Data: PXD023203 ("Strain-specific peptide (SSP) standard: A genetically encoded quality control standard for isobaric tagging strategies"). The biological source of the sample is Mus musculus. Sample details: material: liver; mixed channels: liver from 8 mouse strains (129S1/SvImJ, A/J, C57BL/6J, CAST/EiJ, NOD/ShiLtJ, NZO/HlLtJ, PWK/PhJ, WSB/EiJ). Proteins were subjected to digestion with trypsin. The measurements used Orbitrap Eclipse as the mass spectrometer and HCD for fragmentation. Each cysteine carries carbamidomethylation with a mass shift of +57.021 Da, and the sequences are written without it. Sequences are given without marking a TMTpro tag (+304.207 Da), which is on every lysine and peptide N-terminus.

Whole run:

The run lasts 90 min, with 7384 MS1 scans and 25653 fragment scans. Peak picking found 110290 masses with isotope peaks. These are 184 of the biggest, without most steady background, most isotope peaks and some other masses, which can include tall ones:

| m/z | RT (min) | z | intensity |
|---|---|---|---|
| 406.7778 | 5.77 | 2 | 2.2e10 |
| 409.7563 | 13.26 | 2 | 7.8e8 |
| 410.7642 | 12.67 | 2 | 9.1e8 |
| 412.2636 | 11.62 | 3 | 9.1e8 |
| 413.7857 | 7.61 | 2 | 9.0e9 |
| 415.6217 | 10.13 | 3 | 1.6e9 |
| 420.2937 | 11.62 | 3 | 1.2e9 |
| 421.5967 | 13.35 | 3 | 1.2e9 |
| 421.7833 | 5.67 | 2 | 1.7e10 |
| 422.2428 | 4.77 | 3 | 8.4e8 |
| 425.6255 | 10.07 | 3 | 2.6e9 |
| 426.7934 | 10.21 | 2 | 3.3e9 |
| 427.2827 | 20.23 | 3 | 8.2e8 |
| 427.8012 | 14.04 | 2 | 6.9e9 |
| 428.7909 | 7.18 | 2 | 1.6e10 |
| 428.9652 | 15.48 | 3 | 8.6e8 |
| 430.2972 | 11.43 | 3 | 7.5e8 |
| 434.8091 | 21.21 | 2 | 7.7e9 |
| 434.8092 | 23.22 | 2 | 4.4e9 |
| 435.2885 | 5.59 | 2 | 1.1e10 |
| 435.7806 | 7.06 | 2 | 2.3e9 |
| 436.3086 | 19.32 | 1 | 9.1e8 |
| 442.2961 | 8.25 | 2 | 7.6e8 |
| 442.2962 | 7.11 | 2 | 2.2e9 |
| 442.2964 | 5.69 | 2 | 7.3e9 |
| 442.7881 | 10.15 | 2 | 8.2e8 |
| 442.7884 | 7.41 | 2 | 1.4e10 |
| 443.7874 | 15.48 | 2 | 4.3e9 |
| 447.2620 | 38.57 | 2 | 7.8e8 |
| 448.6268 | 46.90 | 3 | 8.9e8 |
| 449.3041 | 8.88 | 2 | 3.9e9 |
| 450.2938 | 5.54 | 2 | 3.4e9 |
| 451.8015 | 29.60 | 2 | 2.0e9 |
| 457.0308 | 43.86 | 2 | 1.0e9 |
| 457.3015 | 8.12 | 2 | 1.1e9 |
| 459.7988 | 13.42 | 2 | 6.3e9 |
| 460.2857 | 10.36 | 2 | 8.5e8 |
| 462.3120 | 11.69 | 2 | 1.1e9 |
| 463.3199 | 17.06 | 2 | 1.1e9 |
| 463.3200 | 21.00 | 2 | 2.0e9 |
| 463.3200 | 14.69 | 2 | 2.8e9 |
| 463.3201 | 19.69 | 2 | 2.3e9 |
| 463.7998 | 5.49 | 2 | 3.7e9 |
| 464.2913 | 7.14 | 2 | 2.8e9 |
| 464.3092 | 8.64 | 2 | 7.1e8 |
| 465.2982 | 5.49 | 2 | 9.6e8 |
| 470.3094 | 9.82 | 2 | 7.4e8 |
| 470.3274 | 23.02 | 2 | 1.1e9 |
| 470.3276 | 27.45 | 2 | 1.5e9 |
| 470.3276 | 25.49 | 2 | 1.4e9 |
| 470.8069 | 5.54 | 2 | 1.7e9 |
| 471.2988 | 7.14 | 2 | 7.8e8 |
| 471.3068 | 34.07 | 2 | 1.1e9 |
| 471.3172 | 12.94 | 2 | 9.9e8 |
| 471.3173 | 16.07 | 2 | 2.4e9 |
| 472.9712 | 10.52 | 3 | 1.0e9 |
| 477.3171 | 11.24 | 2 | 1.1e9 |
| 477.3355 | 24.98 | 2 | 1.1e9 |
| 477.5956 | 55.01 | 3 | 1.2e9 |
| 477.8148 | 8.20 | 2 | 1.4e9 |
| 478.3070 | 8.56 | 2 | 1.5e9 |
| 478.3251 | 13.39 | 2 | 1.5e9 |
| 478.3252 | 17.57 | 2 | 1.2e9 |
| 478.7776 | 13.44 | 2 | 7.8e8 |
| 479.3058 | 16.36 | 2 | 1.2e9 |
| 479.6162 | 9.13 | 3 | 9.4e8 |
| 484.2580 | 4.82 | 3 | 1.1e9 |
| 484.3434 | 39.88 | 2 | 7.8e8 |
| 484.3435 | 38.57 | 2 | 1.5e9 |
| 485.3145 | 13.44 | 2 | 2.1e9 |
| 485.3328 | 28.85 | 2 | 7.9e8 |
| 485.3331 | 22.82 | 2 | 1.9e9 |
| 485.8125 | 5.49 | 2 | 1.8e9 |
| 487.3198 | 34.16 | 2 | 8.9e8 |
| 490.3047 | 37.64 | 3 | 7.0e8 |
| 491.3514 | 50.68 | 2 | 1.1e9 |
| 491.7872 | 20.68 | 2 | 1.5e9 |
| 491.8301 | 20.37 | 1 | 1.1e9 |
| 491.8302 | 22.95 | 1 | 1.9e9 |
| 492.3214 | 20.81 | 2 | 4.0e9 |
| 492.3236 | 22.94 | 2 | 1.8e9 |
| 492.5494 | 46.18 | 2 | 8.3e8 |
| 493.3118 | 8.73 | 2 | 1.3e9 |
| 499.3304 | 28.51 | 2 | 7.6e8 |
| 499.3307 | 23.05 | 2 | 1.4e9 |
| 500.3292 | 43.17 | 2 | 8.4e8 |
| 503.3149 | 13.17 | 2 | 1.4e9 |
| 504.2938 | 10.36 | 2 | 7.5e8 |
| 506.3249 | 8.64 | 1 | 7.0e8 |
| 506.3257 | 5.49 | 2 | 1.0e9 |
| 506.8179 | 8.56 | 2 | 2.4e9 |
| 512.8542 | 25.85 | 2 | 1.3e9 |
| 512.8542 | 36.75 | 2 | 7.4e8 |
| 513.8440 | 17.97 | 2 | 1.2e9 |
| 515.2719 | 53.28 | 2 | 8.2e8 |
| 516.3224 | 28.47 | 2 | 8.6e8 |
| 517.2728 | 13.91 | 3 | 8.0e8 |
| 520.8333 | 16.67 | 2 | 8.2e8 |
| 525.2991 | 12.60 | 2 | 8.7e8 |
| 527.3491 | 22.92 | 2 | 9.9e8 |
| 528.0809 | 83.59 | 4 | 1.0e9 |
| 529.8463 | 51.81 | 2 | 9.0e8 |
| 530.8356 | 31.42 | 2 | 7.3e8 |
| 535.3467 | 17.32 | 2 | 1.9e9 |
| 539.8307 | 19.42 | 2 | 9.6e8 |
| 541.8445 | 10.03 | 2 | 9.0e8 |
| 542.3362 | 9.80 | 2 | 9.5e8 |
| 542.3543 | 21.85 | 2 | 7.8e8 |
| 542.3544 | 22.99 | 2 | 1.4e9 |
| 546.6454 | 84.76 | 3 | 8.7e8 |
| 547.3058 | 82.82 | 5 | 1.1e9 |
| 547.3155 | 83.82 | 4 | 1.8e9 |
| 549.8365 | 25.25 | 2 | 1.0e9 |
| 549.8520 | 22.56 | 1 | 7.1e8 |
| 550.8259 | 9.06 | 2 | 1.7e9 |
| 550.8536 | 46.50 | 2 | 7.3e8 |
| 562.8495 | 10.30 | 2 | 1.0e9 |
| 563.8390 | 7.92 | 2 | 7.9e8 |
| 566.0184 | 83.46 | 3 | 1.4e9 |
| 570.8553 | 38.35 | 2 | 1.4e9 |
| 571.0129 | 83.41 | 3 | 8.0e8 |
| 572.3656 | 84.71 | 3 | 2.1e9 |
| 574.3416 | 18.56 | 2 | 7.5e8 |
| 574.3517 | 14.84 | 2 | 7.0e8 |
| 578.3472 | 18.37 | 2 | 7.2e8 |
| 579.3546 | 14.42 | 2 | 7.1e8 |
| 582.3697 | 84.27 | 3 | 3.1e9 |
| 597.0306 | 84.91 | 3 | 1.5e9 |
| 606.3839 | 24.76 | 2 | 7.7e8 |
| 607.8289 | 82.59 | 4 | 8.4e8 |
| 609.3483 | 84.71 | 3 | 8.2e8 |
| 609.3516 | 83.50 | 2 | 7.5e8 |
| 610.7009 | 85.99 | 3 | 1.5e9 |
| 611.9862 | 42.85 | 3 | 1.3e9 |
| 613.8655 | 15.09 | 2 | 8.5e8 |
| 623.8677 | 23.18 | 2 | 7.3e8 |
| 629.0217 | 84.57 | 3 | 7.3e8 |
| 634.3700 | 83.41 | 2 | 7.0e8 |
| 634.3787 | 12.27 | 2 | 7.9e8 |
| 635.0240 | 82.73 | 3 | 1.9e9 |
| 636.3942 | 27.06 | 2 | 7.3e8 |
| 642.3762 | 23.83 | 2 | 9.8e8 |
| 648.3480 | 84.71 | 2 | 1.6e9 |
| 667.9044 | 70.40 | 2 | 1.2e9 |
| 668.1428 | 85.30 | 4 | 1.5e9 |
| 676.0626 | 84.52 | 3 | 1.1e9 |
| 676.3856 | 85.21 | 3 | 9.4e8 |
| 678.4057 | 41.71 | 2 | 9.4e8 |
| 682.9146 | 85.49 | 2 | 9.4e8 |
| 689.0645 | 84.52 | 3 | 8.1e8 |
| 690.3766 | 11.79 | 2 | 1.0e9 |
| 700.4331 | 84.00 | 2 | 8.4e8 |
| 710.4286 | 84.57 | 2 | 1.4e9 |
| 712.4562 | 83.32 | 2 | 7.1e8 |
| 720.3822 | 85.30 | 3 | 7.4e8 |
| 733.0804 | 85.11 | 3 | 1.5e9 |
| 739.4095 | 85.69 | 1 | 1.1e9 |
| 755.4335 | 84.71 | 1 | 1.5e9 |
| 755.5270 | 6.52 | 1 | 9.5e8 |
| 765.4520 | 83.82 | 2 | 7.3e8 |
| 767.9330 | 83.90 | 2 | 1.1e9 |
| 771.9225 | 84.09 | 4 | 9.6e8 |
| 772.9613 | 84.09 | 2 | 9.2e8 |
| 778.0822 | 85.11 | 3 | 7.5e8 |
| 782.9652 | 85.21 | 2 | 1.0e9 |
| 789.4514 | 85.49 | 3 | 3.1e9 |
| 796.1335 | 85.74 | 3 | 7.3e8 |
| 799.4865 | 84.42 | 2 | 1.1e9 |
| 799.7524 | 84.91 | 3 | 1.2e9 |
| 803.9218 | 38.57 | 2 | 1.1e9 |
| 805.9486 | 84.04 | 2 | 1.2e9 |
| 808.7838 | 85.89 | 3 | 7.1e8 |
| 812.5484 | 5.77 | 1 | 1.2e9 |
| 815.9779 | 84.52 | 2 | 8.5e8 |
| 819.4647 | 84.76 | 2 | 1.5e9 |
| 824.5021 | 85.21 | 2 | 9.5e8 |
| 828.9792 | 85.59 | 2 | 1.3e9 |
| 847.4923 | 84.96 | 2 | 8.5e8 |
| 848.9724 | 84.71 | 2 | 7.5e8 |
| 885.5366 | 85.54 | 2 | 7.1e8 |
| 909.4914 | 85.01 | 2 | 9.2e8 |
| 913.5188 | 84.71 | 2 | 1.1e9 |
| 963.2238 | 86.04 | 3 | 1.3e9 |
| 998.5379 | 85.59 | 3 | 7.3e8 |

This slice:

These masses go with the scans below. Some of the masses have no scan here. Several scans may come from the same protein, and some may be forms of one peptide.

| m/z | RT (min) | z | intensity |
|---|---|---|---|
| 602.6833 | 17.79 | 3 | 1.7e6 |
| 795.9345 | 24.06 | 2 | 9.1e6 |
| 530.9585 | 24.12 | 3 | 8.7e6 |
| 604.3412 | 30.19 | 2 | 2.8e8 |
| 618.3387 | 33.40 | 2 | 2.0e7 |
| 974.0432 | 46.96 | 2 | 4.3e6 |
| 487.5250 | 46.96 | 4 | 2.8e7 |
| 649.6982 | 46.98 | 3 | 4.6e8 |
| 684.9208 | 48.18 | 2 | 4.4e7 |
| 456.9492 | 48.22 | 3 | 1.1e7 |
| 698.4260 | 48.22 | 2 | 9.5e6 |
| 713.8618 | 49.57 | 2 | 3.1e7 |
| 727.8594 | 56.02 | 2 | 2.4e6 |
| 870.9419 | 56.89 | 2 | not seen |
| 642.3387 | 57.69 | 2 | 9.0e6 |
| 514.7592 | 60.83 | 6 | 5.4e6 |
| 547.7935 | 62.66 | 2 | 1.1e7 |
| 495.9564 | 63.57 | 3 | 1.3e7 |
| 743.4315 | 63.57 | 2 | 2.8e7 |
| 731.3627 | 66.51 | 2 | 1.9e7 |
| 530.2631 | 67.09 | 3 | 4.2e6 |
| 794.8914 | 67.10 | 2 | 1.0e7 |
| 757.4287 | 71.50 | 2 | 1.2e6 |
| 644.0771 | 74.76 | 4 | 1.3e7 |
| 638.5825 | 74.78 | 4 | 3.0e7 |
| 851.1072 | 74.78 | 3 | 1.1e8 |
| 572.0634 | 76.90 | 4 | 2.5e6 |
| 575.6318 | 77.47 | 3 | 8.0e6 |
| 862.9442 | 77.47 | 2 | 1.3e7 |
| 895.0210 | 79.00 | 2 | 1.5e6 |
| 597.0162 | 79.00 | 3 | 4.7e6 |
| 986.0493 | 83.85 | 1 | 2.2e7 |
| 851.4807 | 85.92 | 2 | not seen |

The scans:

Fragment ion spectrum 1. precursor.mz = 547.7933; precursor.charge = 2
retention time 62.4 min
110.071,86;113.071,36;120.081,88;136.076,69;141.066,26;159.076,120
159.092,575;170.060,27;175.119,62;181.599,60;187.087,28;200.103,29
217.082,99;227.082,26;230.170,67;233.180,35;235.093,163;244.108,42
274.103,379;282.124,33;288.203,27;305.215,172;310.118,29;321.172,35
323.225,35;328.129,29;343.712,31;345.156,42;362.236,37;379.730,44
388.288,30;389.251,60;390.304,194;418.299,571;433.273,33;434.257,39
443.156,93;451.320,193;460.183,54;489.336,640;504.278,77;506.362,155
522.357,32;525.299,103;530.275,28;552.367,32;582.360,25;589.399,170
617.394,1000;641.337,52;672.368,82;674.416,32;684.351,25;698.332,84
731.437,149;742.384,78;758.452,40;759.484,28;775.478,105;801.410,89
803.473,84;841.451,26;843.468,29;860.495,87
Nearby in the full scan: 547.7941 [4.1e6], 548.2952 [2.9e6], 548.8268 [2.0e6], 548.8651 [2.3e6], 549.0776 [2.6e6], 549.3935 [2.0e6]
Assignments: 141.066 = int(GT-H2O) | 159.076 = int(GT) | 159.092 = W immonium | 200.103 = int(AQ) | 217.082 = y2-H2O+ | 235.093 = y2+ | 244.108 = int(WG) | 274.103 = y3-H2O+ | 305.215 = tag ion | 345.156 = int(WGT) | 390.304 = a1+ | 418.299 = b1+ | 460.183 = y4-H2O+ | 489.336 = b2+ | 589.399 = a3+ | 617.394 = b3+ | 775.478 = a4+ | 803.473 = b4+ | 843.468 = b5-NH3+ | 860.495 = b5+
Possible identities: {"IAQWGTD": "85%"}
Protein: Glutathione S-transferase Mu 3 (Gstm3, P19639)

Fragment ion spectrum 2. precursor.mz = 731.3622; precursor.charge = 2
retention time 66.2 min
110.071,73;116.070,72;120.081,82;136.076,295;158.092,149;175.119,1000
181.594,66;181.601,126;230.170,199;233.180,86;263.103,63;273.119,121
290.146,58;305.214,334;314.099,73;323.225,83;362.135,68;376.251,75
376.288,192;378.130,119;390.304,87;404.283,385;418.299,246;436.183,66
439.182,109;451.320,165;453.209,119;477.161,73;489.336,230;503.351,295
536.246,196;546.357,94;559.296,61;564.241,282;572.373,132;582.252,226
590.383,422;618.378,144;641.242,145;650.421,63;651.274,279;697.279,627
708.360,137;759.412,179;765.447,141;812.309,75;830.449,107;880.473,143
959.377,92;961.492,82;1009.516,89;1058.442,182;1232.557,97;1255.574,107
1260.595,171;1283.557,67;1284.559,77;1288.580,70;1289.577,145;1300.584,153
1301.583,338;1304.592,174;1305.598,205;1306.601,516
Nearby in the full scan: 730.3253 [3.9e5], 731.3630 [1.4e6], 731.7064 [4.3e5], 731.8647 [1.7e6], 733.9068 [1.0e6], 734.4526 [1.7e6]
Assignments: 120.081 = F immonium | 136.076 = Y immonium | 158.092 = y1-NH3+ | 175.119 = y1+ | 263.103 = int(FD) | 273.119 = y2-NH3+ | 290.146 = y2+ | 305.214 = tag ion | 376.288 = a1+ | 378.130 = int(FDD) | 404.283 = b1+ | 436.183 = y3-NH3+ | 453.209 = y3+ | 503.351 = b2+ | 564.241 = y4-H2O+ | 582.252 = y4+ | 650.421 = b3+ | 697.279 = y5+ | 765.447 = b4+ | 812.309 = y6+ | 880.473 = b5+ | 959.377 = y7+ | 1009.516 = b6+ | 1058.442 = y8+
Possible identities: {"VVFDDT[Formyl]YDR": "90%"}
Protein: Carbonic anhydrase 3 (Ca3, P16015)

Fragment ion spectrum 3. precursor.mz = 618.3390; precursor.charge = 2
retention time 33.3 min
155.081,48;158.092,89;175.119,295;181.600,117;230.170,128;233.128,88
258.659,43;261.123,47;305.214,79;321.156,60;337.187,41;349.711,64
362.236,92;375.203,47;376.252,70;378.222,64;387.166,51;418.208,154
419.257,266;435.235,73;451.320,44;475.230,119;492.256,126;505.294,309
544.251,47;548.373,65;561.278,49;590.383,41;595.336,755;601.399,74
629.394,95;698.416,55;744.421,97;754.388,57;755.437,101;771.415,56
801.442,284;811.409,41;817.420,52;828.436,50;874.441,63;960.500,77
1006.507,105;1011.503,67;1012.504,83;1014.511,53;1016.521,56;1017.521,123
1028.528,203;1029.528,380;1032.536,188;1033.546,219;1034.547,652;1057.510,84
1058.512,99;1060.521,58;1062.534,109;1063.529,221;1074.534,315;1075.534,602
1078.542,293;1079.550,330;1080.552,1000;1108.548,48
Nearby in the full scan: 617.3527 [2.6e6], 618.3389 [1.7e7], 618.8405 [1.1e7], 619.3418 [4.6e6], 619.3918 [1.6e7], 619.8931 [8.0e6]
Assignments: 158.092 = y1-NH3+ | 175.119 = y1+ | 305.214 = tag ion | 321.156 = y2-NH3+ | 362.236 = b1+ | 418.208 = y3-NH3+ | 419.257 = b2+ | 435.235 = y3+ | 475.230 = y4-NH3+ | 492.256 = y4+ | 601.399 = a4+ | 629.394 = b4+ | 744.421 = b5+ | 801.442 = b6+ | 817.420 = y7+ | 874.441 = y8+
Possible identities: {"GGPLS[Formyl]GPYR": "90%"}
Protein: Carbonic anhydrase 3 (Ca3, P16015)

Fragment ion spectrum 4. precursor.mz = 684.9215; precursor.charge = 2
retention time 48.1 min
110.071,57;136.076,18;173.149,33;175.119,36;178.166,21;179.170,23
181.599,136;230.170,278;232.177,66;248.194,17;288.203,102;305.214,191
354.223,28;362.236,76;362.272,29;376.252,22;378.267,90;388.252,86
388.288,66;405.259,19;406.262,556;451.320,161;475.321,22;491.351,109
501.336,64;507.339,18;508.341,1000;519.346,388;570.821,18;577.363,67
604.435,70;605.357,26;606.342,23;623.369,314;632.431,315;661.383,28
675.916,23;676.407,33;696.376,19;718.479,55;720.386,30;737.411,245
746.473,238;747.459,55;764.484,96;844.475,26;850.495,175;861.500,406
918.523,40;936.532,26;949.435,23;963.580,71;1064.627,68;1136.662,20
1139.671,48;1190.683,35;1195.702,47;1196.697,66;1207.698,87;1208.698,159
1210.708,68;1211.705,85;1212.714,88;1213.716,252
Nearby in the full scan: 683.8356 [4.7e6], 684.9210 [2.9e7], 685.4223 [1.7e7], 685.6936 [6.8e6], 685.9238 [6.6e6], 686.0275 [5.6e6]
Assignments: 305.214 = tag ion | 378.267 = a1+ | 406.262 = b1+ | 451.320 = y1+ | 491.351 = a2+ | 501.336 = b2-H2O+ | 508.341 = y2+ | 519.346 = b2+ | 604.435 = a3+ | 605.357 = y3-H2O+ | 606.342 = y3-NH3+ | 623.369 = y3+ | 632.431 = b3+ | 675.916 = p-H2O++ | 676.407 = p-NH3++ | 718.479 = a4+ | 720.386 = y4-NH3+ | 737.411 = y4+ | 746.473 = b4+ | 844.475 = b5-NH3+ | 850.495 = y5+ | 861.500 = b5+ | 918.523 = b6+ | 963.580 = y6+
Possible identities: {"TILNN[Deamidated]GK": "99%"}
Protein: Carbonic anhydrase 3 (Ca3, P16015)

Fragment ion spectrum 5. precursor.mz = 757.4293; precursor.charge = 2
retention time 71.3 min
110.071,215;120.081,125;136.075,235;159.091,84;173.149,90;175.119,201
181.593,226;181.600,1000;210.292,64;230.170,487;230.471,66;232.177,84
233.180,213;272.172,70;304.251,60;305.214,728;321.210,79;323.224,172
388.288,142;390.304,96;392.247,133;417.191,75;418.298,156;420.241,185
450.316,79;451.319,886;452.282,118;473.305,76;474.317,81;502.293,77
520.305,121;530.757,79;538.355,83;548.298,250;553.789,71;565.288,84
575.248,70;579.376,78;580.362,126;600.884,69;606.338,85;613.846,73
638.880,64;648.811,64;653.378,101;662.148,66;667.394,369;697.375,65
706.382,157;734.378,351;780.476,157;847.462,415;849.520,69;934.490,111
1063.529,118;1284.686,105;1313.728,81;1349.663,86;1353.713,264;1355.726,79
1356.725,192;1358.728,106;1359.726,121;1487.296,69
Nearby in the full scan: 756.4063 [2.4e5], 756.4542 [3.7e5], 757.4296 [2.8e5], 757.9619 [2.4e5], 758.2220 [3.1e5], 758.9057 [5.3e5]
Assignments: 159.091 = W immonium | 305.214 = tag ion | 392.247 = a1+ | 420.241 = b1+ | 451.319 = y1+ | 520.305 = a2+ | 548.298 = b2+ | 580.362 = y2+ | 667.394 = y3+ | 706.382 = a3+ | 734.378 = b3+ | 780.476 = y4+ | 847.462 = b4+ | 934.490 = b5+ | 1063.529 = b6+
Possible identities: {"S[Formyl]QWLSEK": "65%"}
Protein: Glutathione S-transferase Mu 3 (Gstm3, P19639) (or a close relative), if the peptide is right

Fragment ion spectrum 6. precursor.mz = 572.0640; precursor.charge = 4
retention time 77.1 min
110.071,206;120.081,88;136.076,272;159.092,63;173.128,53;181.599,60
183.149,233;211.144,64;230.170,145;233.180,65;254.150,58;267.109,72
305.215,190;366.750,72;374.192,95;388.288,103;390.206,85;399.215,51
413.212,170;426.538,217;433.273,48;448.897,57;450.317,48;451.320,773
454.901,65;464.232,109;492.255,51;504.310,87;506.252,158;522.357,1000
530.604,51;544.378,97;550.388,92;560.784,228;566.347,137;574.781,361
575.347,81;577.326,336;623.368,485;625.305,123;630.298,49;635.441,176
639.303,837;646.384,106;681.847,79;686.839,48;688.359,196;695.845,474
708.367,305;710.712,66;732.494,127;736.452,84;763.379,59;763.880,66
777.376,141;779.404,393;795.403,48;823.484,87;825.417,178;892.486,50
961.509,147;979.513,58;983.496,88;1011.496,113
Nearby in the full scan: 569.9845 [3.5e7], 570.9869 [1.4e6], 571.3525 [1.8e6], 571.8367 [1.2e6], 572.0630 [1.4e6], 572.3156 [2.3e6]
Assignments: 110.071 = H immonium | 136.076 = Y immonium | 159.092 = W immonium | 183.149 = int(PI-CO) | 211.144 = int(PI) | 267.109 = int(HE) | 305.215 = tag ion | 366.750 = y4++ | 413.212 = b5++ | 426.538 = b8+++ | 451.320 = y1+ | 464.232 = b9+++ | 506.252 = b6++ | 522.357 = y2+ | 574.781 = b7++ | 630.298 = b8-H2O++ | 635.441 = y3+ | 639.303 = b8++ | 686.839 = b9-H2O++ | 688.359 = b4+ | 695.845 = b9++ | 732.494 = y4+ | 777.376 = b10++ | 825.417 = b5+ | 983.496 = a6+ | 1011.496 = b6+
Possible identities: {"NGPDHWHELYPIAK": "99%"}
Protein: Carbonic anhydrase 3 (Ca3, P16015)

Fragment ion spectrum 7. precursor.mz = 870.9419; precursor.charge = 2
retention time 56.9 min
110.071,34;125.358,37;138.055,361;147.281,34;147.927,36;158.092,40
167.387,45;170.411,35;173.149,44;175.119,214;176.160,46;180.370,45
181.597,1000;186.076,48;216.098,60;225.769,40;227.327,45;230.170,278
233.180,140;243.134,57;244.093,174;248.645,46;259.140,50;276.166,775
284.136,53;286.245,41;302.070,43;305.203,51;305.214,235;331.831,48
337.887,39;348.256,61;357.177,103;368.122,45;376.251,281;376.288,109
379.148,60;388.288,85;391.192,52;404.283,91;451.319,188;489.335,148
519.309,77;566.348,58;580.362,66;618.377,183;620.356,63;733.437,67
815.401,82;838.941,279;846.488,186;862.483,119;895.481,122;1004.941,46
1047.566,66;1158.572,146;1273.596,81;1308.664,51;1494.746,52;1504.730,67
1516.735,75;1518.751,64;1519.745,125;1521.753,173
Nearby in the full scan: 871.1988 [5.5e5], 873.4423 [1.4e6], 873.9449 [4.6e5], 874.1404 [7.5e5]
Assignments: 158.092 = y1-NH3+ | 175.119 = y1+ | 259.140 = y2-NH3+ | 276.166 = y2+ | 305.214 = tag ion | 357.177 = int(LEN) | 376.288 = a1+ | 391.192 = y3+ | 404.283 = b1+ | 519.309 = b2+ | 620.356 = b3+ | 733.437 = b4+ | 815.401 = y7-CH4SO+ | 838.941 = p-CH4SO++ | 862.483 = b5+ | 1158.572 = y10-CH4SO+ | 1273.596 = y11-CH4SO+
Possible identities: {"VDTLENQVM[Oxidation]DTR": "99%"}
Protein: Glutathione S-transferase Mu 3 (Gstm3, P19639)

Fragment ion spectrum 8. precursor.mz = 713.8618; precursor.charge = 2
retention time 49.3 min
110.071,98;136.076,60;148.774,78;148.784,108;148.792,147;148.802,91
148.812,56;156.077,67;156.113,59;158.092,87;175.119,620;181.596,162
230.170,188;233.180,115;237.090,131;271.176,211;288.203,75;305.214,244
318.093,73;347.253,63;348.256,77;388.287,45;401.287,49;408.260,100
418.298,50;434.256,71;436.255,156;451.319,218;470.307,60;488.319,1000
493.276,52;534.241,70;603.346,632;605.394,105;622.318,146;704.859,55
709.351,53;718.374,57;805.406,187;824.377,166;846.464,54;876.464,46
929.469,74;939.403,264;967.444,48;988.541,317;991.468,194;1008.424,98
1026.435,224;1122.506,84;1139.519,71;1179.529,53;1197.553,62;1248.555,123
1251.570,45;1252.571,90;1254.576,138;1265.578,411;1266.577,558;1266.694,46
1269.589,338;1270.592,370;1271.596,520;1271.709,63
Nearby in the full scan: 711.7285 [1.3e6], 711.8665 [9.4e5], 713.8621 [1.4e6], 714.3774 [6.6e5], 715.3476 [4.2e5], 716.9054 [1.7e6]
Assignments: 158.092 = y1-NH3+ | 175.119 = y1+ | 271.176 = y2-NH3+ | 288.203 = y2+ | 305.214 = tag ion | 318.093 = int(SDD) | 401.287 = y3+ | 408.260 = a1+ | 436.255 = b1+ | 470.307 = y4-H2O+ | 488.319 = y4+ | 493.276 = b2+ | 603.346 = y5+ | 622.318 = b3+ | 704.859 = p-H2O++ | 709.351 = b4+ | 718.374 = y6+ | 805.406 = y7+ | 824.377 = b5+ | 939.403 = b6+ | 991.468 = y9+ | 1008.424 = b7-H2O+ | 1026.435 = b7+ | 1139.519 = b8+
Possible identities: {"MGESDDSILR": "99%"}
Protein: Small ribosomal subunit protein eS21 (Rps21, Q9CQR2)

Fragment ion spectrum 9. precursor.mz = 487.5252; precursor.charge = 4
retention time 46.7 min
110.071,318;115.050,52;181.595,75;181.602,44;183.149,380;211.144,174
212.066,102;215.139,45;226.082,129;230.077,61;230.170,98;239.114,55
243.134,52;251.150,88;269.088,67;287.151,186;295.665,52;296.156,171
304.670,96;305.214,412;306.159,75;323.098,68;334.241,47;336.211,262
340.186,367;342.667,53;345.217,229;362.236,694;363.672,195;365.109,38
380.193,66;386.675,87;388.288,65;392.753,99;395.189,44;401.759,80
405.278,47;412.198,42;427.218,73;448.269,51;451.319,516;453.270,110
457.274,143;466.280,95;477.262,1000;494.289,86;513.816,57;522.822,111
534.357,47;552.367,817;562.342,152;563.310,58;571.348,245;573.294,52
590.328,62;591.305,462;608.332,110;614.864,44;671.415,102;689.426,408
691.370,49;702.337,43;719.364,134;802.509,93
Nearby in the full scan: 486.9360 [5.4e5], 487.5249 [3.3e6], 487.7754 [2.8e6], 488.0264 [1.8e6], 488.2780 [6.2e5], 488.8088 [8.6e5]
Assignments: 110.071 = H immonium | 183.149 = int(PI-CO) | 211.144 = int(PI) | 215.139 = int(IE-CO) | 230.077 = int(DN) | 239.114 = int(HT) | 243.134 = int(IE) | 251.150 = int(LH) | 305.214 = tag ion | 334.241 = a1+ | 336.211 = y3-H2O++ | 340.186 = int(PIE) | 345.217 = y3++ | 362.236 = b1+ | 380.193 = int(ELH) | 392.753 = y4-H2O++ | 401.759 = y4++ | 427.218 = int(SPIE) | 451.319 = y1+ | 453.270 = int(PIEL) | 457.274 = y5-H2O++ | 466.280 = y5++ | 477.262 = b2+ | 513.816 = y6-H2O++ | 522.822 = y6++ | 534.357 = y2-H2O+ | 552.367 = y2+ | 562.342 = y7-H2O++ | 563.310 = a3+ | 571.348 = y7++ | 573.294 = b3-H2O+ | 590.328 = int(PIELH) | 591.305 = b3+ | 614.864 = y8++ | 671.415 = y3-H2O+ | 689.426 = y3+ | 691.370 = a4+ | 702.337 = b4-NH3+ | 719.364 = b4+ | 802.509 = y4+
Possible identities: {"GDNQSPIELHTK": "99%"}
Protein: Carbonic anhydrase 3 (Ca3, P16015)

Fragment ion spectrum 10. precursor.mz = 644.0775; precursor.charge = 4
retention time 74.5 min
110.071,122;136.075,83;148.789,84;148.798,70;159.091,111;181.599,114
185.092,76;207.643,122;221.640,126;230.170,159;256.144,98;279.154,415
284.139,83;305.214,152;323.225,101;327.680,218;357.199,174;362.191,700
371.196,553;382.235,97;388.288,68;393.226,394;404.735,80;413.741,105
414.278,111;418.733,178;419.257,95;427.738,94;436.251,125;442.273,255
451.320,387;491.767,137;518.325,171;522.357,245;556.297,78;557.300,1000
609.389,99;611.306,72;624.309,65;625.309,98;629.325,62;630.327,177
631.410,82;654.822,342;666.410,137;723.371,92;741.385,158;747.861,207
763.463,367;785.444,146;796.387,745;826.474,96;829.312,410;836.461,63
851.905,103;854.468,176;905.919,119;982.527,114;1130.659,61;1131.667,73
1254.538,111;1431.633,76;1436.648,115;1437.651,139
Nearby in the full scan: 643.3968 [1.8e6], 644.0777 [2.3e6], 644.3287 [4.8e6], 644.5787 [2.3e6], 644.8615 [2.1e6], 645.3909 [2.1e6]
Assignments: 110.071 = H immonium | 136.075 = Y immonium | 159.091 = W immonium | 185.092 = int(PS) | 221.640 = b1++ | 256.144 = int(PW-CO) | 279.154 = b2++ | 284.139 = int(PW) | 305.214 = tag ion | 327.680 = b3++ | 362.191 = b4-H2O++ | 371.196 = b4++ | 382.235 = y5++ | 414.278 = a1+ | 418.733 = b5-H2O++ | 427.738 = b5++ | 442.273 = b1+ | 451.320 = y1+ | 491.767 = b6++ | 522.357 = y2+ | 557.300 = b2+ | 609.389 = y3+ | 611.306 = y9++ | 654.822 = y10++ | 666.410 = y4+ | 723.371 = b4-H2O+ | 741.385 = b4+ | 747.861 = y11++ | 763.463 = y5+ | 796.387 = y12++ | 826.474 = a5+ | 836.461 = b5-H2O+ | 851.905 = y13-NH3++ | 854.468 = b5+ | 905.919 = b13++ | 982.527 = b6+
Possible identities: {"HDPSLQPWSASYDPGSAK and a sodium ion in place of a proton (+21.982 Da), position not fixed by the fragments": "90%"}
Protein: Carbonic anhydrase 3 (Ca3, P16015)

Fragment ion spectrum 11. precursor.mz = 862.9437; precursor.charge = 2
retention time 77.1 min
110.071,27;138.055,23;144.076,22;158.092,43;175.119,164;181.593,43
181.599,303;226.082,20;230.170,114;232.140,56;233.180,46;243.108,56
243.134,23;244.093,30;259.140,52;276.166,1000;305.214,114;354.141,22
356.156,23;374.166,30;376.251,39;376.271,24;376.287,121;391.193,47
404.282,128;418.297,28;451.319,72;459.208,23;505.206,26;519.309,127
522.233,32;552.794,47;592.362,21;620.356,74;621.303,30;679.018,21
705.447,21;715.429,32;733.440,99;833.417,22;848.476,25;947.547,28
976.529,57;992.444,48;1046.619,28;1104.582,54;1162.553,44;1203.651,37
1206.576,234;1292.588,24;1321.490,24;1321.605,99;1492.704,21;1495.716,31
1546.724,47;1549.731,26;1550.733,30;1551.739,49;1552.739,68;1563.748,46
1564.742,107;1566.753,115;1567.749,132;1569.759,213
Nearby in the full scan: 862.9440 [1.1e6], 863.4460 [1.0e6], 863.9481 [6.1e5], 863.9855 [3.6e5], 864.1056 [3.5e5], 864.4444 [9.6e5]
Compared with scan 7, this peptide measures about 16.00 Da lighter. The peaks in common include that scan's b1+, b2+, b3+, b4+, y1+, y2+ and y3+.
Assignments: 158.092 = y1-NH3+ | 175.119 = y1+ | 226.082 = int(EN-H2O) | 243.108 = int(NQ) | 243.134 = int(LE) | 244.093 = int(EN) | 259.140 = y2-NH3+ | 276.166 = y2+ | 305.214 = tag ion | 374.166 = y3-NH3+ | 376.287 = a1+ | 391.193 = y3+ | 404.282 = b1+ | 459.208 = int(DTLE) | 505.206 = y4-NH3+ | 519.309 = b2+ | 522.233 = y4+ | 592.362 = a3+ | 620.356 = b3+ | 621.303 = y5+ | 705.447 = a4+ | 715.429 = b4-H2O+ | 733.440 = b4+ | 976.529 = b6+ | 992.444 = y8+ | 1104.582 = b7+ | 1203.651 = b8+ | 1206.576 = y10+ | 1321.605 = y11+
Possible identities: {"VDTLENQVMDTR": "99%"}
Protein: Glutathione S-transferase Mu 3 (Gstm3, P19639)

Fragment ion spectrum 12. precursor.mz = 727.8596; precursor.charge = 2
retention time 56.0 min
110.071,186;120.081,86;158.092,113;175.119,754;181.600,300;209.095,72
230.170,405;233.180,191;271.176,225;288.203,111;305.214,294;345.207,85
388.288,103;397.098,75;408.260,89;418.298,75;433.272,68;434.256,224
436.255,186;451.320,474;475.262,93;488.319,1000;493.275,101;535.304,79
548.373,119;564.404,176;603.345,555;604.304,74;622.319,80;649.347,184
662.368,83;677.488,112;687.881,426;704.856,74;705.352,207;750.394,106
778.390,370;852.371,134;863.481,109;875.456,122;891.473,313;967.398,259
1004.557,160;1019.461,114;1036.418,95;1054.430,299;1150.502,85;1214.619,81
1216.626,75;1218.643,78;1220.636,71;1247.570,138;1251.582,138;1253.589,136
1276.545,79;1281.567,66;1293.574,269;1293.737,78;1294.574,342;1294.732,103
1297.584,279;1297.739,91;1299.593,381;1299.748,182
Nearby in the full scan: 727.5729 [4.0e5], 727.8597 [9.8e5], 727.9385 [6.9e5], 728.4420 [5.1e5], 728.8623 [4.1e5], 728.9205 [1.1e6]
Against scan 8, this peptide measures about 28.00 Da heavier. The peaks in common include that scan's b1+, b2+, b3+, y1+, y2+, y4+ and y5+. Shifted by that mass: scan 8's b5+ to 852.371, b6+ to 967.398, b7+ to 1054.430, y9+ to 1019.461.
Assignments: 158.092 = y1-NH3+ | 175.119 = y1+ | 271.176 = y2-NH3+ | 288.203 = y2+ | 305.214 = tag ion | 408.260 = a1+ | 436.255 = b1+ | 475.262 = b2-H2O+ | 488.319 = y4+ | 493.275 = b2+ | 603.345 = y5+ | 604.304 = b3-H2O+ | 622.319 = b3+ | 852.371 = b5+ | 967.398 = b6+ | 1019.461 = y9+ | 1036.418 = b7-H2O+ | 1054.430 = b7+
Possible identities: {"MGES[Formyl]DDSILR": "90%"}
Protein: Small ribosomal subunit protein eS21 (Rps21, Q9CQR2)

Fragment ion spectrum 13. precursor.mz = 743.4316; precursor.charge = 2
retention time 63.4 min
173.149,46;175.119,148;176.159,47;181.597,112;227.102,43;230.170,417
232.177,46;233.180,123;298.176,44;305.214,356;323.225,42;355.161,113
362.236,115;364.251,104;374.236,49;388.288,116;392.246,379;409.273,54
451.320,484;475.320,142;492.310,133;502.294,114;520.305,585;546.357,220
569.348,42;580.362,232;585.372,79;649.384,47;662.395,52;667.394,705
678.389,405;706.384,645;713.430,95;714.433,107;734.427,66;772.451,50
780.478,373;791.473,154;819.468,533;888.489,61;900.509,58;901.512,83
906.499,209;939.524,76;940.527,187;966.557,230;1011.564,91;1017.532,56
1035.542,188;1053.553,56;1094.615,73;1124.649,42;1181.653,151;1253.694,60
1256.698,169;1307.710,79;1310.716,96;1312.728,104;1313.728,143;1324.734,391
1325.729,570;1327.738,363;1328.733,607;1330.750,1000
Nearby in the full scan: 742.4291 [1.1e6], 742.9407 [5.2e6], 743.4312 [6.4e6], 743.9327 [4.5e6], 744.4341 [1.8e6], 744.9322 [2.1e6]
Assignments: 305.214 = tag ion | 364.251 = a1+ | 392.246 = b1+ | 451.320 = y1+ | 492.310 = a2+ | 502.294 = b2-H2O+ | 520.305 = b2+ | 580.362 = y2+ | 649.384 = y3-H2O+ | 667.394 = y3+ | 678.389 = a3+ | 706.384 = b3+ | 734.427 = p-H2O++ | 780.478 = y4+ | 791.473 = a4+ | 819.468 = b4+ | 888.489 = b5-H2O+ | 906.499 = b5+ | 966.557 = y5+ | 1017.532 = b6-H2O+ | 1035.542 = b6+ | 1094.615 = y6+
Possible identities: {"SQWLSEK": "99%"}
Protein: Glutathione S-transferase Mu 3 (Gstm3, P19639) (or a close relative)
Likely also present: GLAPEQPVTLR [z=2] - 175.119 = y1+ | 475.320 = b2+ | 546.357 = b3+ | 585.372 = y5+ | 713.430 = y6+ | 772.451 = b5+ | 900.509 = b6+ | 939.524 = y8+

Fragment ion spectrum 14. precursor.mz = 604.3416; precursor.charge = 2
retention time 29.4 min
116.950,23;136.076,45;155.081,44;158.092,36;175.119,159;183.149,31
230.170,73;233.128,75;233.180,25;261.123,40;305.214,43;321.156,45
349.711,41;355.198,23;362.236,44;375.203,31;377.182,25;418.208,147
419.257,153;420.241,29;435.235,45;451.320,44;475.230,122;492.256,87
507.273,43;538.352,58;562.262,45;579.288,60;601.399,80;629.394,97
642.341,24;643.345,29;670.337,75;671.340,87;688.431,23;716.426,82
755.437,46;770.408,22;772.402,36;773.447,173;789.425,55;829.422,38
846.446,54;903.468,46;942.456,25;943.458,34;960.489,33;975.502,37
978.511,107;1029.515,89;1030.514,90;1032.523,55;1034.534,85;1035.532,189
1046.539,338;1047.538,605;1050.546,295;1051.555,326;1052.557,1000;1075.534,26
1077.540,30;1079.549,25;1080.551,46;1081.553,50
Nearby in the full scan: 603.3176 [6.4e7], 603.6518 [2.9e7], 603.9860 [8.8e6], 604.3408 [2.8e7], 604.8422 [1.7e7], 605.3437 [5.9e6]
Compared with scan 3, this peptide measures about 27.99 Da lighter. Shared peaks include scan 3's b1+, b2+, b4+, y1+, y3+ and y4+. Shifted by that mass: that scan's b5+ to 716.426, b6+ to 773.447, y7+ to 789.425, y8+ to 846.446.
Assignments: 136.076 = Y immonium | 158.092 = y1-NH3+ | 175.119 = y1+ | 305.214 = tag ion | 321.156 = y2-NH3+ | 355.198 = int(GPLS) | 362.236 = b1+ | 418.208 = y3-NH3+ | 419.257 = b2+ | 435.235 = y3+ | 475.230 = y4-NH3+ | 492.256 = y4+ | 562.262 = y5-NH3+ | 579.288 = y5+ | 601.399 = a4+ | 629.394 = b4+ | 688.431 = a5+ | 716.426 = b5+ | 755.437 = b6-H2O+ | 772.402 = y7-NH3+ | 773.447 = b6+ | 789.425 = y7+ | 829.422 = y8-NH3+ | 846.446 = y8+
Possible identities: {"GGPLSGPYR": "99%"}
Protein: Carbonic anhydrase 3 (Ca3, P16015)

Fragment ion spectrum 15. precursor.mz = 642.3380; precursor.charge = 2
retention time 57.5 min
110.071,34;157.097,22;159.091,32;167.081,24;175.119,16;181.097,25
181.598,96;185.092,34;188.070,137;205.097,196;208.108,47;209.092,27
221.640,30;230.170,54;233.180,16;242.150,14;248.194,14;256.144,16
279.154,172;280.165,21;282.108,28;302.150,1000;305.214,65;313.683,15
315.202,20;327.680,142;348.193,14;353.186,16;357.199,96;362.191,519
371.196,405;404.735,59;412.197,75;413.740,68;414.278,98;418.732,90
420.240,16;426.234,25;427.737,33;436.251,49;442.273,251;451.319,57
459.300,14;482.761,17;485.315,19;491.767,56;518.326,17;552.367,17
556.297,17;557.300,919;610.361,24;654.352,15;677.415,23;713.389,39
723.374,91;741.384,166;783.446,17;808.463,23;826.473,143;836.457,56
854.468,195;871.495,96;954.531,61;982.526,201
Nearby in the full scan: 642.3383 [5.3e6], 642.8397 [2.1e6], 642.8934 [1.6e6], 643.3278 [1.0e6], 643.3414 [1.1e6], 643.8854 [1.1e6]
Compared with scan 10, the neutral mass is about 1289.62 Da lighter. Shared peaks include scan 10's b1+, b2+, b4+, b4++, b5+, b5++, b6+ and b6++.
Assignments: 110.071 = H immonium | 157.097 = int(PS-CO) | 159.091 = W immonium | 167.081 = int(PS-H2O) | 185.092 = int(PS) | 205.097 = y1+ | 242.150 = int(LQ) | 302.150 = y2+ | 305.214 = tag ion | 362.191 = b4-H2O++ | 371.196 = b4++ | 412.197 = y3-H2O+ | 414.278 = a1+ | 418.732 = b5-H2O++ | 426.234 = int(PSLQ) | 427.737 = b5++ | 442.273 = b1+ | 482.761 = b6-H2O++ | 491.767 = b6++ | 557.300 = b2+ | 654.352 = b3+ | 713.389 = a4+ | 723.374 = b4-H2O+ | 741.384 = b4+ | 826.473 = a5+ | 836.457 = b5-H2O+ | 854.468 = b5+ | 954.531 = a6+ | 982.526 = b6+
Possible identities: {"HDPSLQPW": "99%"}
Protein: Carbonic anhydrase 3 (Ca3, P16015)

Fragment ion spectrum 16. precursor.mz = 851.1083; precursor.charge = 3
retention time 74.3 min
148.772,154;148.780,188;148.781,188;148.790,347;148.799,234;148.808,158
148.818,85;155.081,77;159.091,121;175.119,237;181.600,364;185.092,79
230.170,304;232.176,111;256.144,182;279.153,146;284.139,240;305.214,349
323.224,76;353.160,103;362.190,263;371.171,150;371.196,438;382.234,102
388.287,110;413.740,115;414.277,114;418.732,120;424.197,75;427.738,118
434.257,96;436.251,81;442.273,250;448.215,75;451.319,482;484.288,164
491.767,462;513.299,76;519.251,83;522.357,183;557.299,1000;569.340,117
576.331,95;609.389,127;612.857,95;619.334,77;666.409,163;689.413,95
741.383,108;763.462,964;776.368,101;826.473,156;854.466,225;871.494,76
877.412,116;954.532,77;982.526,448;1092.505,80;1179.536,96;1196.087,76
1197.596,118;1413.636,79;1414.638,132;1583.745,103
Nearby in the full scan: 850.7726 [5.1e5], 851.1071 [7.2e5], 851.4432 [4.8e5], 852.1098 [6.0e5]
Against scan 10, the neutral mass is about 21.98 Da lighter. Recurring here: that scan's b6+, b6++, y1+, y2+, y3+, y4+, y5+ and y5++.
Assignments: 155.081 = int(PG) | 159.091 = W immonium | 185.092 = int(PS) | 256.144 = int(PW-CO) | 279.153 = b2++ | 284.139 = int(PW) | 305.214 = tag ion | 353.160 = int(PWS-H2O) | 362.190 = b4-H2O++ | 371.171 = int(PWS) | 371.196 = b4++ | 382.234 = y5++ | 414.277 = a1+ | 418.732 = b5-H2O++ | 427.738 = b5++ | 442.273 = b1+ | 451.319 = y1+ | 491.767 = b6++ | 522.357 = y2+ | 557.299 = b2+ | 609.389 = y3+ | 666.409 = y4+ | 741.383 = b4+ | 763.462 = y5+ | 826.473 = a5+ | 854.466 = b5+ | 954.532 = a6+ | 982.526 = b6+
Possible identities: {"HDPSLQPWSASYDPGSAK": "99%"}
Protein: Carbonic anhydrase 3 (Ca3, P16015)
Likely also present: KDDGISFSSQTAWAGSER [z=3] - 175.119 = y1+ | 448.215 = y4+ | 519.251 = y5+ | 776.368 = y7+ | 877.412 = y8+ | 1092.505 = y10+ | 1179.536 = y11+ | 1413.636 = y13+ | 1583.745 = y15+

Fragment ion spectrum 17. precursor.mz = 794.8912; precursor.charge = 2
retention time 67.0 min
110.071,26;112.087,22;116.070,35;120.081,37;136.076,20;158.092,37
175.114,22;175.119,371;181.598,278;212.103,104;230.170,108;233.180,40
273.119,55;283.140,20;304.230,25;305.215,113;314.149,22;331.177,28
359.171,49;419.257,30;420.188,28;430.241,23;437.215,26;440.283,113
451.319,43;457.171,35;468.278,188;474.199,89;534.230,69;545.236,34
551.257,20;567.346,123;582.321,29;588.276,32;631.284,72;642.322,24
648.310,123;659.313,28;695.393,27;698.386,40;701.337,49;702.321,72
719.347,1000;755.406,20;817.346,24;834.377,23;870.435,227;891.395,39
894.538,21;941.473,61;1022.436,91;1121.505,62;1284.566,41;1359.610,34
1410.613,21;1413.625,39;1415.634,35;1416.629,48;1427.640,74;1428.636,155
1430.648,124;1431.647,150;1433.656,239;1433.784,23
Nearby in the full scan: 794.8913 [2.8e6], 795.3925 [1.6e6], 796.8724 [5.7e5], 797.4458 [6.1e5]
Assignments: 112.087 = R-NH3 immonium | 120.081 = F immonium | 136.076 = Y immonium | 158.092 = y1-NH3+ | 175.119 = y1+ | 212.103 = int(PN) | 273.119 = y2-NH3+ | 283.140 = int(APN) | 305.215 = tag ion | 359.171 = int(PNF) | 420.188 = y3-NH3+ | 437.215 = y3+ | 440.283 = a1+ | 468.278 = b1+ | 474.199 = int(PNFD) | 534.230 = y4-NH3+ | 551.257 = y4+ | 567.346 = b2+ | 631.284 = y5-NH3+ | 648.310 = y5+ | 698.386 = b3+ | 701.337 = y6-H2O+ | 702.321 = y6-NH3+ | 719.347 = y6+ | 755.406 = b4+ | 817.346 = y7-NH3+ | 834.377 = y7+ | 870.435 = b5+ | 891.395 = y8+ | 941.473 = b6+ | 1022.436 = y9+ | 1121.505 = y10+
Possible identities: {"YVMGDAPNFDR": "99%"}
Protein: Glutathione S-transferase Mu 3 (Gstm3, P19639)

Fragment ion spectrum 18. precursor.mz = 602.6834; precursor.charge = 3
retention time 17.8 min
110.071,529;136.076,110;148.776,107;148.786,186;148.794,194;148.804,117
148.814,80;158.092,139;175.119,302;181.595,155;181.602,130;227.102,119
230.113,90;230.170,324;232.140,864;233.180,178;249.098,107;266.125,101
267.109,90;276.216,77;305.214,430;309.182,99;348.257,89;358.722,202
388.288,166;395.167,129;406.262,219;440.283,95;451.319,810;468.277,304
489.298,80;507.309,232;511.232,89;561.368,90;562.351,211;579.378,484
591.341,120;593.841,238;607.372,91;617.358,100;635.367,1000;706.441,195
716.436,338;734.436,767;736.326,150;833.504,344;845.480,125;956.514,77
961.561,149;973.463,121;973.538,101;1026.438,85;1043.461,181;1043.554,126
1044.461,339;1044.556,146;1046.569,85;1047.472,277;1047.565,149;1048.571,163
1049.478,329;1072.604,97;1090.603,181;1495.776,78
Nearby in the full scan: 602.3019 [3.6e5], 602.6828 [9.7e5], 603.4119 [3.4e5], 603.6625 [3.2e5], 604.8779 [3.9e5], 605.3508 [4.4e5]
Assignments: 110.071 = H immonium | 230.113 = int(TQ) | 249.098 = int(EH-H2O) | 266.125 = int(HQ) | 267.109 = int(EH) | 305.214 = tag ion | 358.722 = y3++ | 395.167 = int(QEH) | 406.262 = b1+ | 451.319 = y1+ | 489.298 = b2-H2O+ | 507.309 = b2+ | 561.368 = y2-H2O+ | 562.351 = y2-NH3+ | 579.378 = y2+ | 607.372 = a3+ | 617.358 = b3-H2O+ | 635.367 = b3+ | 706.441 = a4+ | 716.436 = y3+ | 734.436 = b4+ | 833.504 = b5+ | 845.480 = y4+ | 956.514 = y5-NH3+ | 961.561 = b6+ | 973.538 = y5+ | 1072.604 = y6+ | 1090.603 = b7+
Possible identities: {"TTQVVQEHQK": "99%"}
Protein: N-acetylgalactosamine-6-sulfatase (Galns, Q571E4)

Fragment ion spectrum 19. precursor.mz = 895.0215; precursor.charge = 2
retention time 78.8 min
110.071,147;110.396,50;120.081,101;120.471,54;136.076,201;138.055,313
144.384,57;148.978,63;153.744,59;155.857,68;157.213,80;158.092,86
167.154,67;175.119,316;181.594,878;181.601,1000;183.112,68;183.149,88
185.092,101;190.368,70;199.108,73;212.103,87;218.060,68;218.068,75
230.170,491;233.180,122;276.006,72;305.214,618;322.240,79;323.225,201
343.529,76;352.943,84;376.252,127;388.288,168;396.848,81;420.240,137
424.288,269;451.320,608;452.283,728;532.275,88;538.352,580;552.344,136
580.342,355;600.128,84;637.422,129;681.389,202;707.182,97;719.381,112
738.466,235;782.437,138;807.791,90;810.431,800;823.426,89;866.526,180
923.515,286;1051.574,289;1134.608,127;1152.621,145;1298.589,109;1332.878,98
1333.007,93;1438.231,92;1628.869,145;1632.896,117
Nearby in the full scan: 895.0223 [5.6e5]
Assignments: 120.081 = F immonium | 305.214 = tag ion | 424.288 = a1+ | 451.320 = y1+ | 452.283 = b1+ | 538.352 = y2+ | 552.344 = a2+ | 580.342 = b2+ | 637.422 = y3+ | 681.389 = b3+ | 738.466 = y4+ | 782.437 = a4+ | 810.431 = b4+ | 866.526 = y5+ | 923.515 = b5+ | 1051.574 = b6+ | 1134.608 = b7-H2O+ | 1152.621 = b7+
Possible identities: {"FQTEIQTVSK": "99%"}
Protein: Aspartate--tRNA ligase, cytoplasmic (Dars1, Q922B2)

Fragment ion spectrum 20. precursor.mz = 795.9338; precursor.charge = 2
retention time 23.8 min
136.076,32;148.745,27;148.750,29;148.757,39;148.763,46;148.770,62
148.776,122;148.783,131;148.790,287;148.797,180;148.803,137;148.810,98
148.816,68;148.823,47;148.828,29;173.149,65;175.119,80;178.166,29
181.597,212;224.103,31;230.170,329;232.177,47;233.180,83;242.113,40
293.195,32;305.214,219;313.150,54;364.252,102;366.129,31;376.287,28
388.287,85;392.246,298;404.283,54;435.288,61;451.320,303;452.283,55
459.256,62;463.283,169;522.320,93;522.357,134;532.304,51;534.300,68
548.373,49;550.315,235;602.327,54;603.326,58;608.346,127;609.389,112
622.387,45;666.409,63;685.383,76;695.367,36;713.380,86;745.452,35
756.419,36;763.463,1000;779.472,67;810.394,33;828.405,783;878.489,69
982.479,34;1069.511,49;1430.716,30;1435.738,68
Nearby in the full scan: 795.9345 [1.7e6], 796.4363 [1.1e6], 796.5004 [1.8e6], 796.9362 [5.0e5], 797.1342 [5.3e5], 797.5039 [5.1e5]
Against scan 16, this peptide measures about 960.45 Da lighter. Shared peaks include scan 16's y1+, y2+, y3+, y4+ and y5+.
Assignments: 136.076 = Y immonium | 224.103 = int(PGS-H2O) | 242.113 = int(PGS) | 305.214 = tag ion | 313.150 = int(PGSA) | 364.252 = a1+ | 366.129 = int(SYD) | 392.246 = b1+ | 435.288 = a2+ | 451.320 = y1+ | 463.283 = b2+ | 522.320 = a3+ | 522.357 = y2+ | 532.304 = b3-H2O+ | 550.315 = b3+ | 609.389 = y3+ | 666.409 = y4+ | 685.383 = a4+ | 695.367 = b4-H2O+ | 713.380 = b4+ | 745.452 = y5-H2O+ | 763.463 = y5+ | 810.394 = b5-H2O+ | 828.405 = b5+ | 878.489 = y6+ | 982.479 = b7+ | 1069.511 = b8+
Possible identities: {"SASYDPGSAK": "99%"}
Protein: Carbonic anhydrase 3 (Ca3, P16015)

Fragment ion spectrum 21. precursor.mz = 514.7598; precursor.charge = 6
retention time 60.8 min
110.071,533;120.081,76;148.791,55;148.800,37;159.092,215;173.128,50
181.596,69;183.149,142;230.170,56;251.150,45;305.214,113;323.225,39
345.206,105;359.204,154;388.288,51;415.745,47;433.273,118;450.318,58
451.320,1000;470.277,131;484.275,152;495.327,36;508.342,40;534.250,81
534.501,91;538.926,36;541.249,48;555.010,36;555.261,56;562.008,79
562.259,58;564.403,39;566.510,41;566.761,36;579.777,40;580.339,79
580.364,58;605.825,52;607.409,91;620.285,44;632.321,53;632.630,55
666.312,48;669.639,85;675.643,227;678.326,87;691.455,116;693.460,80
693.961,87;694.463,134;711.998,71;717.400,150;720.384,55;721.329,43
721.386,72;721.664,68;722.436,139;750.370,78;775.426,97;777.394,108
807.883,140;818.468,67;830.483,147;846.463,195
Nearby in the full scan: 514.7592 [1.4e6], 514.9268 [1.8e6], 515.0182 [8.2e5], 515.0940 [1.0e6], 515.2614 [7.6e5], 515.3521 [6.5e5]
Assignments: 110.071 = H immonium | 120.081 = F immonium | 159.092 = W immonium | 251.150 = int(HL) | 305.214 = tag ion | 359.204 = b3++ | 415.745 = b4++ | 433.273 = b1+ | 451.320 = y1+ | 484.275 = b5++ | 538.926 = b11+++ | 580.339 = b2+ | 605.825 = b7++ | 607.409 = y3+ | 632.630 = b14+++ | 675.643 = b15+++ | 717.400 = b3+ | 721.329 = b16+++ | 721.664 = b16+++ 13C | 722.436 = y4+ | 750.370 = b10++ | 807.883 = b11++ | 830.483 = b4+
Possible identities: {"QFHLHWGSSDDHGSEHTVDGVK": "99%"}
Protein: Carbonic anhydrase 3 (Ca3, P16015)

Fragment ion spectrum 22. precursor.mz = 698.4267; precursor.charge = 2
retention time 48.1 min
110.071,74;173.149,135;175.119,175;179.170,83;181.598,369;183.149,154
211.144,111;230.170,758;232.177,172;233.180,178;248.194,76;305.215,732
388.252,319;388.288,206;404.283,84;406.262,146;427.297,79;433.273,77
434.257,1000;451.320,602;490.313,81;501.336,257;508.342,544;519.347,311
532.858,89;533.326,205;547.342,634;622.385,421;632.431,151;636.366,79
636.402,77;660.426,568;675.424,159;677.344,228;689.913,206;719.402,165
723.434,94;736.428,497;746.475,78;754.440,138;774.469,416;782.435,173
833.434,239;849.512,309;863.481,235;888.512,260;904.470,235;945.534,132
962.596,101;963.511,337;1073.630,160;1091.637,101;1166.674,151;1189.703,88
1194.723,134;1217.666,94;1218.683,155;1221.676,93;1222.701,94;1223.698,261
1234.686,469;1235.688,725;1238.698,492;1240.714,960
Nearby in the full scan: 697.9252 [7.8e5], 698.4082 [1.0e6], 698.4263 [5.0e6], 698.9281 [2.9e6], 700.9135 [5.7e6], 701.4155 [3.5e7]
Compared with scan 4, the neutral mass is about 27.01 Da heavier. Shared peaks include that scan's y1+ and y2+. Shifted by that mass: scan 4's b5+ to 888.512, b6+ to 945.534.
Assignments: 305.215 = tag ion | 406.262 = a1+ | 434.257 = b1+ | 451.320 = y1+ | 508.342 = y2+ | 519.347 = a2+ | 547.342 = b2+ | 622.385 = y3+ | 632.431 = a3+ | 660.426 = b3+ | 689.913 = p-NH3++ | 719.402 = y4-NH3+ | 736.428 = y4+ | 746.475 = a4+ | 774.469 = b4+ | 849.512 = y5+ | 888.512 = b5+ | 945.534 = b6+ | 962.596 = y6+
Possible identities: {"T[Formyl]ILNNGK": "90%"}
Protein: Carbonic anhydrase 3 (Ca3, P16015)

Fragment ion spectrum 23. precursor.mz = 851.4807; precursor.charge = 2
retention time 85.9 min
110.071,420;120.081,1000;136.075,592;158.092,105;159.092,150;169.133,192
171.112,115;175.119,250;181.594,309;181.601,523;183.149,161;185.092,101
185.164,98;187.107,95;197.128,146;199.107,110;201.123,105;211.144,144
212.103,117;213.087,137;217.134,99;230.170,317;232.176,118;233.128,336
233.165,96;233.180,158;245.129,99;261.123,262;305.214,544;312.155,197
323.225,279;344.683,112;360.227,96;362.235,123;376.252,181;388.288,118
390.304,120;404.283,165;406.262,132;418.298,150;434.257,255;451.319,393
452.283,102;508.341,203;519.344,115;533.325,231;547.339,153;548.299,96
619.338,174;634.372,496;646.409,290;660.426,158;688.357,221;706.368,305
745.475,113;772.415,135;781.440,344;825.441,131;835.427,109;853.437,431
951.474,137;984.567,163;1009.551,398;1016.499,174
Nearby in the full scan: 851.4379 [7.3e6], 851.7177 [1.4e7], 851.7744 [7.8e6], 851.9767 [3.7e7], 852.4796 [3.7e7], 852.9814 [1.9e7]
Assignments: no ion series assigned
Possible identities: unidentified

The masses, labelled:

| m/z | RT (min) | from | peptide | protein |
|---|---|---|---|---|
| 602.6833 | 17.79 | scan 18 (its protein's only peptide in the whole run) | TTQVVQEHQK | Galns (rests on one peptide) |
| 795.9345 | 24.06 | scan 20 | SASYDPGSAK | Ca3 |
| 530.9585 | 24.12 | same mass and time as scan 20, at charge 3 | SASYDPGSAK | Ca3 |
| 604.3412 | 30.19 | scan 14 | GGPLSGPYR | Ca3 |
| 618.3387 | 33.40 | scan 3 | GGPLS[Formyl]GPYR | Ca3 |
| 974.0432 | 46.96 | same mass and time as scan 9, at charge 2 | GDNQSPIELHTK | Ca3 |
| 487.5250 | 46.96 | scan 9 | GDNQSPIELHTK | Ca3 |
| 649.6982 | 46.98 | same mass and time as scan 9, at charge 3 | GDNQSPIELHTK | Ca3 |
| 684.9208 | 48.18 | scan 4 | TILNN[Deamidated]GK | Ca3 |
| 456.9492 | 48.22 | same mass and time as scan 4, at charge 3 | TILNN[Deamidated]GK | Ca3 |
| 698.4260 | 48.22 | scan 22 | T[Formyl]ILNNGK | Ca3 |
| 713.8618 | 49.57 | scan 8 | MGESDDSILR | Rps21 |
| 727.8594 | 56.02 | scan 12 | MGES[Formyl]DDSILR | Rps21 |
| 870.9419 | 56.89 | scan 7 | VDTLENQVM[Oxidation]DTR | Gstm3 |
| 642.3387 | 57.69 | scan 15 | HDPSLQPW | Ca3 |
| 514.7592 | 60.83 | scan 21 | QFHLHWGSSDDHGSEHTVDGVK | Ca3 |
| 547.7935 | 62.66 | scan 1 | IAQWGTD | Gstm3 |
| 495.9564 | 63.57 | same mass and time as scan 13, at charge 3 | SQWLSEK | Gstm3 (or a close relative) |
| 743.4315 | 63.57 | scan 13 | SQWLSEK | Gstm3 (or a close relative) |
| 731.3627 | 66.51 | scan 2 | VVFDDT[Formyl]YDR | Ca3 |
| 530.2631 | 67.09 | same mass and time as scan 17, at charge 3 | YVMGDAPNFDR | Gstm3 |
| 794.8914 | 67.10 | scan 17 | YVMGDAPNFDR | Gstm3 |
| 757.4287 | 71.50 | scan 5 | S[Formyl]QWLSEK (uncertain) | Gstm3 (or a close relative), if the peptide is right |
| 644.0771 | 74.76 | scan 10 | HDPSLQPWSASYDPGSAK + a sodium ion in place of a proton (+21.982 Da) (site open) | Ca3 |
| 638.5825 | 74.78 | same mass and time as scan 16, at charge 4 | HDPSLQPWSASYDPGSAK | Ca3 |
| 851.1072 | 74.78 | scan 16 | HDPSLQPWSASYDPGSAK | Ca3 |
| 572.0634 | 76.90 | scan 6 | NGPDHWHELYPIAK | Ca3 |
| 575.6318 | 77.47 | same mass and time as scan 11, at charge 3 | VDTLENQVMDTR | Gstm3 |
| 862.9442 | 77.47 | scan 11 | VDTLENQVMDTR | Gstm3 |
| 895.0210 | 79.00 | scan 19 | FQTEIQTVSK | Dars1 |
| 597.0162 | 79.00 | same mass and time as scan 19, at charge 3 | FQTEIQTVSK | Dars1 |
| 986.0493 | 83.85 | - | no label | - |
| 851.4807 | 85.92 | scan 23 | no label | - |

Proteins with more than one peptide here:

- Scans 1, 7, 11, 13 and 17: 4 peptides of Glutathione S-transferase Mu 3 (Gstm3, P19639). These scans cover residues 33-50, 97-108 and 212-218 of its 218 residues. 1 of the peptides could also come from a close relative. Scan 5 may belong here too.
- Scans 2, 3, 4, 6, 9, 10, 14, 15, 16, 20, 21 and 22: 9 peptides of Carbonic anhydrase 3 (Ca3, P16015). These scans cover residues 11-36, 40-64, 68-76, 81-89 and 92-113 of its 260 residues.